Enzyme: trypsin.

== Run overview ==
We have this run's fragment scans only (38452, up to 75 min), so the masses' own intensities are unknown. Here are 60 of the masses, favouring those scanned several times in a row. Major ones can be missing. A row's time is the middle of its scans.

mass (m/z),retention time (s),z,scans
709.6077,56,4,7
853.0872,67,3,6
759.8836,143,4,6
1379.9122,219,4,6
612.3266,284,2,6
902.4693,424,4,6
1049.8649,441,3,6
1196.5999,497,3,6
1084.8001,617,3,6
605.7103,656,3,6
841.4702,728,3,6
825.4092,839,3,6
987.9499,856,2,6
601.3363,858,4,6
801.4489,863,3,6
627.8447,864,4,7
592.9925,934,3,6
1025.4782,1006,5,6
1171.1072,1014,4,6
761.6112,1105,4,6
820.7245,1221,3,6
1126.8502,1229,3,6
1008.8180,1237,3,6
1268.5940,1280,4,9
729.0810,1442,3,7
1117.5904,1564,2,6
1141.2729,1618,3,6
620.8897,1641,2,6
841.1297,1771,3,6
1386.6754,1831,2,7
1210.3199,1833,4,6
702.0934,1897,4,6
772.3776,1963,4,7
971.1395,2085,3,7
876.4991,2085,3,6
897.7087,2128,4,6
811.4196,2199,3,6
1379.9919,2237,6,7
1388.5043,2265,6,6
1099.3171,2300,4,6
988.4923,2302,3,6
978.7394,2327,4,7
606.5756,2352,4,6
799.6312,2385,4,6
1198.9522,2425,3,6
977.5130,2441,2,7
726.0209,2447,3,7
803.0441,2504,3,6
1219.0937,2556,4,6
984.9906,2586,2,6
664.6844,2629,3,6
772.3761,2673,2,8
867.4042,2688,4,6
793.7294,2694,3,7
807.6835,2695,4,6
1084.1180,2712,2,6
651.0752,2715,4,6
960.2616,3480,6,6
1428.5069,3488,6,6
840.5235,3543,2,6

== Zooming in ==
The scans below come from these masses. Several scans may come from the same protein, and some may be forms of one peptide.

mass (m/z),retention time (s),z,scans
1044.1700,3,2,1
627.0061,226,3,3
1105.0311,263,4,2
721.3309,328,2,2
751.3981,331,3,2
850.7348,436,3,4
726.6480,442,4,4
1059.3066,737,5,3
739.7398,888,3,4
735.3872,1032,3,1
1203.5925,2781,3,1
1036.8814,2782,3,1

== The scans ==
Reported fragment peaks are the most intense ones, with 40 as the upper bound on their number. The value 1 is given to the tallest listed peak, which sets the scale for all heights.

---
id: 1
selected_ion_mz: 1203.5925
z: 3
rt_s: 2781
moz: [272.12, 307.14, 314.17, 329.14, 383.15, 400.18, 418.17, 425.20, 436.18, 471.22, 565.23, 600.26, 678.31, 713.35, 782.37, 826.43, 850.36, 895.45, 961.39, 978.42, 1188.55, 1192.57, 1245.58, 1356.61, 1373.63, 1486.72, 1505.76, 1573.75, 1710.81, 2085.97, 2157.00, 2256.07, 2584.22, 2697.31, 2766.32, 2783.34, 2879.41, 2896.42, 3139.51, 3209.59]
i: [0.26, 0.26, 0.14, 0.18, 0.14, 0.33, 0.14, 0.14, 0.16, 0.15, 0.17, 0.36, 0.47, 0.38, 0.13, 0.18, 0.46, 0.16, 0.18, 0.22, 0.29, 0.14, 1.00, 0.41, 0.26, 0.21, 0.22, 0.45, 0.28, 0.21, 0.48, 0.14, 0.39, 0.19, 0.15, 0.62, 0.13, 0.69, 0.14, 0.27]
Sequence: AEAQAEILSLAQQVANNFHSIQGPIQGDLEEC[Carbamidomethyl]K
How sure: 75%
Peak labels:
1245.58 y11+
2896.42 y26+
2783.34 y25+
2157.00 y19+
678.31 y5+
850.36 y7+
1573.75 y14+
1356.61 y12-NH3+
713.35 b7+
600.26 b6+
400.18 b4+
1188.55 y10+
1710.81 y15+
3209.59 y29+
272.12 b3+
307.14 y2+
1373.63 y12+
978.42 y8+
1486.72 y13+
2085.97 y18+
329.14 internal EAQ
961.39 y8-NH3+
826.43 b8+
565.23 y4+
895.45 b9-H2O+
436.18 y3+
471.22 b5+
2766.32 y25-NH3+
383.15 b4-NH3+
2256.07 y20+
314.17 internal AEI
418.17 y3-H2O+
1192.57 y21++
2879.41 y26-NH3+

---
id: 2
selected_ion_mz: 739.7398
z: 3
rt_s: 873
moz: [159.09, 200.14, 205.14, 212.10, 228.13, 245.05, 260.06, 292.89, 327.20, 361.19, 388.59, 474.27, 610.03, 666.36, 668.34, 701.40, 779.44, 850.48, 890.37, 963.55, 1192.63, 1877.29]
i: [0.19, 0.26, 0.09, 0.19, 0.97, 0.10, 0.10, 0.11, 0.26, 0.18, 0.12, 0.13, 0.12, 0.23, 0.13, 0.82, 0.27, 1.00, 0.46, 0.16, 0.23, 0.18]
Sequence: [Carbamidomethyl]-VAVFNLPDLNNLAITNYIR
How sure: 40%
Peak labels:
850.48 y7+
228.13 b2+
701.40 b6+
779.44 y6+
327.20 b3+
200.14 a2+
666.36 y5+
361.19 internal VFN
963.55 y8+
474.27 b4+

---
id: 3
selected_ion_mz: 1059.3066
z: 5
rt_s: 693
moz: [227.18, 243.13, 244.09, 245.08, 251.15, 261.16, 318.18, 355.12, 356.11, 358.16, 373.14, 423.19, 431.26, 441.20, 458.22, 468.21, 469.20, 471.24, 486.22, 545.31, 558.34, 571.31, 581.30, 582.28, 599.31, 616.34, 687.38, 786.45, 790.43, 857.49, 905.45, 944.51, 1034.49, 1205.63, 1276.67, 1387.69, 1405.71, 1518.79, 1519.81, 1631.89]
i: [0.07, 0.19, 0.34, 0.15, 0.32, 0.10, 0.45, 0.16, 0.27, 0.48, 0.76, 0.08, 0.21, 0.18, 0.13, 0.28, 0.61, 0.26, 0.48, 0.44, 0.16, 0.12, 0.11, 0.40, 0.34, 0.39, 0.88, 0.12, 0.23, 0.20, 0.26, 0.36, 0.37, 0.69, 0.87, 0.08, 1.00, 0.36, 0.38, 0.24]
Sequence: unknown

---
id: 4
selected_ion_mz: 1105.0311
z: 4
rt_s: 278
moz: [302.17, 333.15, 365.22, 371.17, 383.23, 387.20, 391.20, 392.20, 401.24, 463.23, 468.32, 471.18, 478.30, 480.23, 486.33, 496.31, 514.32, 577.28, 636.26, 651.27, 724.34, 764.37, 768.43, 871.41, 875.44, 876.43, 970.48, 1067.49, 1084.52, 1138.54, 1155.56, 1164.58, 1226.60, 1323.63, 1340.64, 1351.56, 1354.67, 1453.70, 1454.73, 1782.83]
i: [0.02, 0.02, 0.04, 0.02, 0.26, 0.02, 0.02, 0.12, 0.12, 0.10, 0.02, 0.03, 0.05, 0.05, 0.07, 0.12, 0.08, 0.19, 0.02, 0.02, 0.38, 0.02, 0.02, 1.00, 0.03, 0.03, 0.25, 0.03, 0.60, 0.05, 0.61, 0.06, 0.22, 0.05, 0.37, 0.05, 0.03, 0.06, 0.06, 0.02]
Sequence: no peptide assigned

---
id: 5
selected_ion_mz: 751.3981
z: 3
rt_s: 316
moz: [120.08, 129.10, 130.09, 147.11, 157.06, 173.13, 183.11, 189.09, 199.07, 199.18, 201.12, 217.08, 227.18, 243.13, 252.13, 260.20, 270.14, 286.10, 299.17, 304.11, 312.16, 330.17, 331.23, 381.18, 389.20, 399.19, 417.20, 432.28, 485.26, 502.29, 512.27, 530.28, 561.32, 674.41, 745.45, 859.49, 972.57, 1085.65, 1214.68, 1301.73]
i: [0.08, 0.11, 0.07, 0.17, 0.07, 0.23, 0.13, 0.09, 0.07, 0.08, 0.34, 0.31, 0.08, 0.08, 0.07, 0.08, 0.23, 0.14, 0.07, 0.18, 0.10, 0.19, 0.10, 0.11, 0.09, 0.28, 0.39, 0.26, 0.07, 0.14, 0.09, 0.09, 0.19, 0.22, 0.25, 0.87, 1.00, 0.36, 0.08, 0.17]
Sequence: GSETTFKLSSEILNALETALK
How sure: 90%
Peak labels:
972.57 y9+
859.49 y8+
417.20 internal LSSE
1085.65 y10+
201.12 internal LS
217.08 internal SE
432.28 y4+
745.45 y7+
173.13 internal LS-CO
674.41 y6+
561.32 y5+
330.17 internal SEI
304.11 internal SSE
1301.73 y12+
147.11 y1+
286.10 internal SSE-H2O
183.11 internal LS-H2O
129.10 y1-H2O+
312.16 internal SEI-H2O
331.23 y3+
189.09 internal SE-CO
260.20 y2+
243.13 internal EI
120.08 imm. F
199.18 internal IL-CO
227.18 internal IL
199.07 internal SE-H2O
299.17 internal LNA
130.09 y1-NH3+

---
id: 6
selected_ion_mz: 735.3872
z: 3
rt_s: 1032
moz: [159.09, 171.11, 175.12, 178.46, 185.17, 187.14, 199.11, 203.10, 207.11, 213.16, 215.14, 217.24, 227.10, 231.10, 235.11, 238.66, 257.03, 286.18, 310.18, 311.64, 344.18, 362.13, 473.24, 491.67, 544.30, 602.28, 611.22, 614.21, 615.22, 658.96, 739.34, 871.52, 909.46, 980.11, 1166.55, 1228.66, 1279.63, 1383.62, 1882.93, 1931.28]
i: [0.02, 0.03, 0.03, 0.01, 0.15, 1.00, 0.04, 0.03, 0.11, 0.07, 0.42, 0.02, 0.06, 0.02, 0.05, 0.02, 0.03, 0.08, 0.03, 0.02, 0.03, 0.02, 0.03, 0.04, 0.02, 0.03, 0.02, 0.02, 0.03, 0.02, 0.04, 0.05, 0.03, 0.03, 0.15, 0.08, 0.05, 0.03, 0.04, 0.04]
Sequence: TLAYMTKIIEQGIHEYYK isolated at M+3
How sure: 35%
Lower-ranked matches: TLAYMTKLLEQGIHEYYK isolated at M+3 (prob. 30%); TLAYMTKILEQGIHEYYK isolated at M+3 (prob. 30%)
The I/L forms fit the peaks equally well.
Peak labels (best match):
187.14 a2+
215.14 b2+
1166.55 y9+
207.11 internal AY-CO
286.18 b3+
235.11 internal AY
1279.63 y10+
739.34 y5+
909.46 y7+
171.11 internal GI
602.28 y4+
310.18 y2+
473.24 y3+

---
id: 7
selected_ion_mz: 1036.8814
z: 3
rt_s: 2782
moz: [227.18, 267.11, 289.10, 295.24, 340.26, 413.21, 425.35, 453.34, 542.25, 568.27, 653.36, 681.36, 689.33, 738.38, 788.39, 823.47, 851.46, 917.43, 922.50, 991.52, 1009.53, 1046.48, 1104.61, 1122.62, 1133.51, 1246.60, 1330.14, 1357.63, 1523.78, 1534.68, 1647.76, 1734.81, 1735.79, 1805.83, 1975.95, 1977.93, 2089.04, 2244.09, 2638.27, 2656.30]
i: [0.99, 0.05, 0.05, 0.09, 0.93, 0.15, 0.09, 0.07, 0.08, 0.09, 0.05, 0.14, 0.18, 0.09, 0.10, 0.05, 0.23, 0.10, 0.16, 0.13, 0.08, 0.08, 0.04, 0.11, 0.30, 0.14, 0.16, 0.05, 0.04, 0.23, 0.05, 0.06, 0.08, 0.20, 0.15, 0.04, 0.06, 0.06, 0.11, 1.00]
Sequence: GVAANLEEDSVGVIVFGFGNNIKEGTSVKR isolated at M+2
How sure: 60%
Peak labels:
413.21 b5+
1975.95 b20+
1104.61 y21++

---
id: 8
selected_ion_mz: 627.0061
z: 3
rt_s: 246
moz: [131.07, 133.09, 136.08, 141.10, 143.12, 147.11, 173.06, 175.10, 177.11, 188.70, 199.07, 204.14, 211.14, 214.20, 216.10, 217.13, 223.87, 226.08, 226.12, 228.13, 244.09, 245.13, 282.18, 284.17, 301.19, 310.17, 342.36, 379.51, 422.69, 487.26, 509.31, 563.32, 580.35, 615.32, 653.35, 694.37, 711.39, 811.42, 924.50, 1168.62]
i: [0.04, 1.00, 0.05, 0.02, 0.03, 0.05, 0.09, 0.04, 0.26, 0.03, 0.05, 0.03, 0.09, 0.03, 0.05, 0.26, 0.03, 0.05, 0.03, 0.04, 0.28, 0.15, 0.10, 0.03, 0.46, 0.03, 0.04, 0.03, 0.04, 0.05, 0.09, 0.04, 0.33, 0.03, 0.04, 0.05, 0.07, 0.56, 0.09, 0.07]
Sequence: PLALNAMPFLGTLETYK
How sure: 99%
Peak labels:
811.42 y7+
580.35 b6+
282.18 b3+
924.50 y8+
509.31 b5+
211.14 b2+
711.39 b7+
1168.62 y10+
136.08 imm. Y
147.11 y1+
694.37 b7-NH3+
653.35 y5+
563.32 b6-NH3+
310.17 y2+

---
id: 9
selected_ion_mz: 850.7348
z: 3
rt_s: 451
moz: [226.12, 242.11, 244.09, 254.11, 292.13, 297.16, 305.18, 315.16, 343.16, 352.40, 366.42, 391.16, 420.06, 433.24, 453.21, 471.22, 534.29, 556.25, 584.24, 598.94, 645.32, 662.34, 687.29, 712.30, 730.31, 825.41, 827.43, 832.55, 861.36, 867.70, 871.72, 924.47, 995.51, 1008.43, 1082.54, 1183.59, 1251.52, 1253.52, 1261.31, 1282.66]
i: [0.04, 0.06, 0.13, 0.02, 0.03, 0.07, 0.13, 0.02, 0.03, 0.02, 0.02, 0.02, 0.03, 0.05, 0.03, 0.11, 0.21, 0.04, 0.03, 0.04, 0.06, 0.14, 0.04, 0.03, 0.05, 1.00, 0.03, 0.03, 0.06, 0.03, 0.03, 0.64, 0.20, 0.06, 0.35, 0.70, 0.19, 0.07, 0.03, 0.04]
Sequence: SSPAGAMGAM[Oxidation]FNEVTSAVYQTQGTK isolated at M+1
How sure: 85%
Peak labels:
825.41 y7+
1183.59 y11+
924.47 y8+
1082.54 y10+
534.29 y5+
995.51 y9+
662.34 y6+
305.18 y3+
244.09 internal NE
471.22 b6+
297.16 internal PAGA
645.32 y6-NH3+
433.24 y4+
730.31 b9+
226.12 internal PAG
1282.66 y12+
453.21 b6-H2O+
712.30 b9-H2O+
584.24 b7-H2O+
343.16 b4+
292.13 internal YQ
315.16 a4+
391.16 internal FNE
254.11 b3-H2O+

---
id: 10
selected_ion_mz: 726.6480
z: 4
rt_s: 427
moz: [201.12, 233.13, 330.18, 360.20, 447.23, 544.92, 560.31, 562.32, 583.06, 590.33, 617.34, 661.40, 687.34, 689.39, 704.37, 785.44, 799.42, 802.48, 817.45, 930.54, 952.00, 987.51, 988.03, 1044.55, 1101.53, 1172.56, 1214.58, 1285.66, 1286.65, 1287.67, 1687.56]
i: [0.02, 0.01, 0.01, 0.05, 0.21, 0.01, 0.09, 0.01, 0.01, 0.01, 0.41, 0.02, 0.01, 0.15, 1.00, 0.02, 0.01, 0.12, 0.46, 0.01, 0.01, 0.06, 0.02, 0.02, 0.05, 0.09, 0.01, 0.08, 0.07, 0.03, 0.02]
Sequence: unidentified

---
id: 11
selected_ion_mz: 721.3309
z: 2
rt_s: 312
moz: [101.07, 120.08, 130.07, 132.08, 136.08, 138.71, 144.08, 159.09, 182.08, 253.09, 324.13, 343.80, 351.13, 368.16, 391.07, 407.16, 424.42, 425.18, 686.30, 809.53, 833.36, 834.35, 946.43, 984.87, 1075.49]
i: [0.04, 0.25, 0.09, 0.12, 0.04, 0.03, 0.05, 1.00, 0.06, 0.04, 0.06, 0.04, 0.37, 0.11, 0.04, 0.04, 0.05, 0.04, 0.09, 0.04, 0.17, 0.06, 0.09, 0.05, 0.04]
Sequence: DHATFNFLQWY
How sure: 99%
Peak labels:
159.09 imm. W
120.08 imm. F
833.36 b7+
368.16 y2+
686.30 b6+
946.43 b8+
182.08 y1+
324.13 b3+
136.08 imm. Y
407.16 b4-H2O+
253.09 b2+
425.18 b4+
101.07 imm. Q

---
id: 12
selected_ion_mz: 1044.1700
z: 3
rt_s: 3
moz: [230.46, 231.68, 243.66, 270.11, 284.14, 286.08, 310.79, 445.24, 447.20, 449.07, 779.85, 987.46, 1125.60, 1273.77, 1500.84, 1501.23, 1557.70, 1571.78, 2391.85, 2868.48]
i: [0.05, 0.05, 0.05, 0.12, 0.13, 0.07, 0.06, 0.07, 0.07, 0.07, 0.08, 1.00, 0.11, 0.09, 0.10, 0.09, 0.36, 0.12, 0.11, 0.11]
Sequence: KLFPWNPIEPWYPGDLGMPVC[Carbamidomethyl]EGPGGSK isolated at M+2
How sure: 60%
Peak labels:
987.46 y10+
1557.70 y16+
284.14 internal PW
270.11 internal PGD
1571.78 b12+
1125.60 b9+
445.24 y5+
447.20 internal PWY
243.66 b4++

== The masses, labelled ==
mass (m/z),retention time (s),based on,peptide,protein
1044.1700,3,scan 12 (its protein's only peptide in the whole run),KLFPWNPIEPWYPGDLGMPVC[Carbamidomethyl]EGPGGSK isolated at M+2 (uncertain),"amiF, if the peptide is right (rests on one peptide)"
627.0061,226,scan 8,PLALNAMPFLGTLETYK,mnmA
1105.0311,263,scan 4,no label,-
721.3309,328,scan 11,DHATFNFLQWY,Ferritin (A0A0J8H1R0)
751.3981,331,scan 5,GSETTFKLSSEILNALETALK,hydD
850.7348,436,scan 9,SSPAGAMGAM[Oxidation]FNEVTSAVYQTQGTK isolated at M+1,2-oxoacid:ferredoxin oxidoreductase subunit alpha (A0ABD7CCW7)
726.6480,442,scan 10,no label,-
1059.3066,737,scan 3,no label,-
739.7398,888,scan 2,[Carbamidomethyl]-VAVFNLPDLNNLAITNYIR (only a guess),"cagA (or a close relative), if the peptide is right"
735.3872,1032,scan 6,TLAYMTKIIEQGIHEYYK isolated at M+3 (I or L uncertain),Chemotaxis protein (A0A1Q9JC32)
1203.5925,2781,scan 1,AEAQAEILSLAQQVANNFHSIQGPIQGDLEEC[Carbamidomethyl]K (uncertain),-
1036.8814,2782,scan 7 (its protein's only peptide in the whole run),GVAANLEEDSVGVIVFGFGNNIKEGTSVKR isolated at M+2 (uncertain),"atpA, if the peptide is right (rests on one peptide)"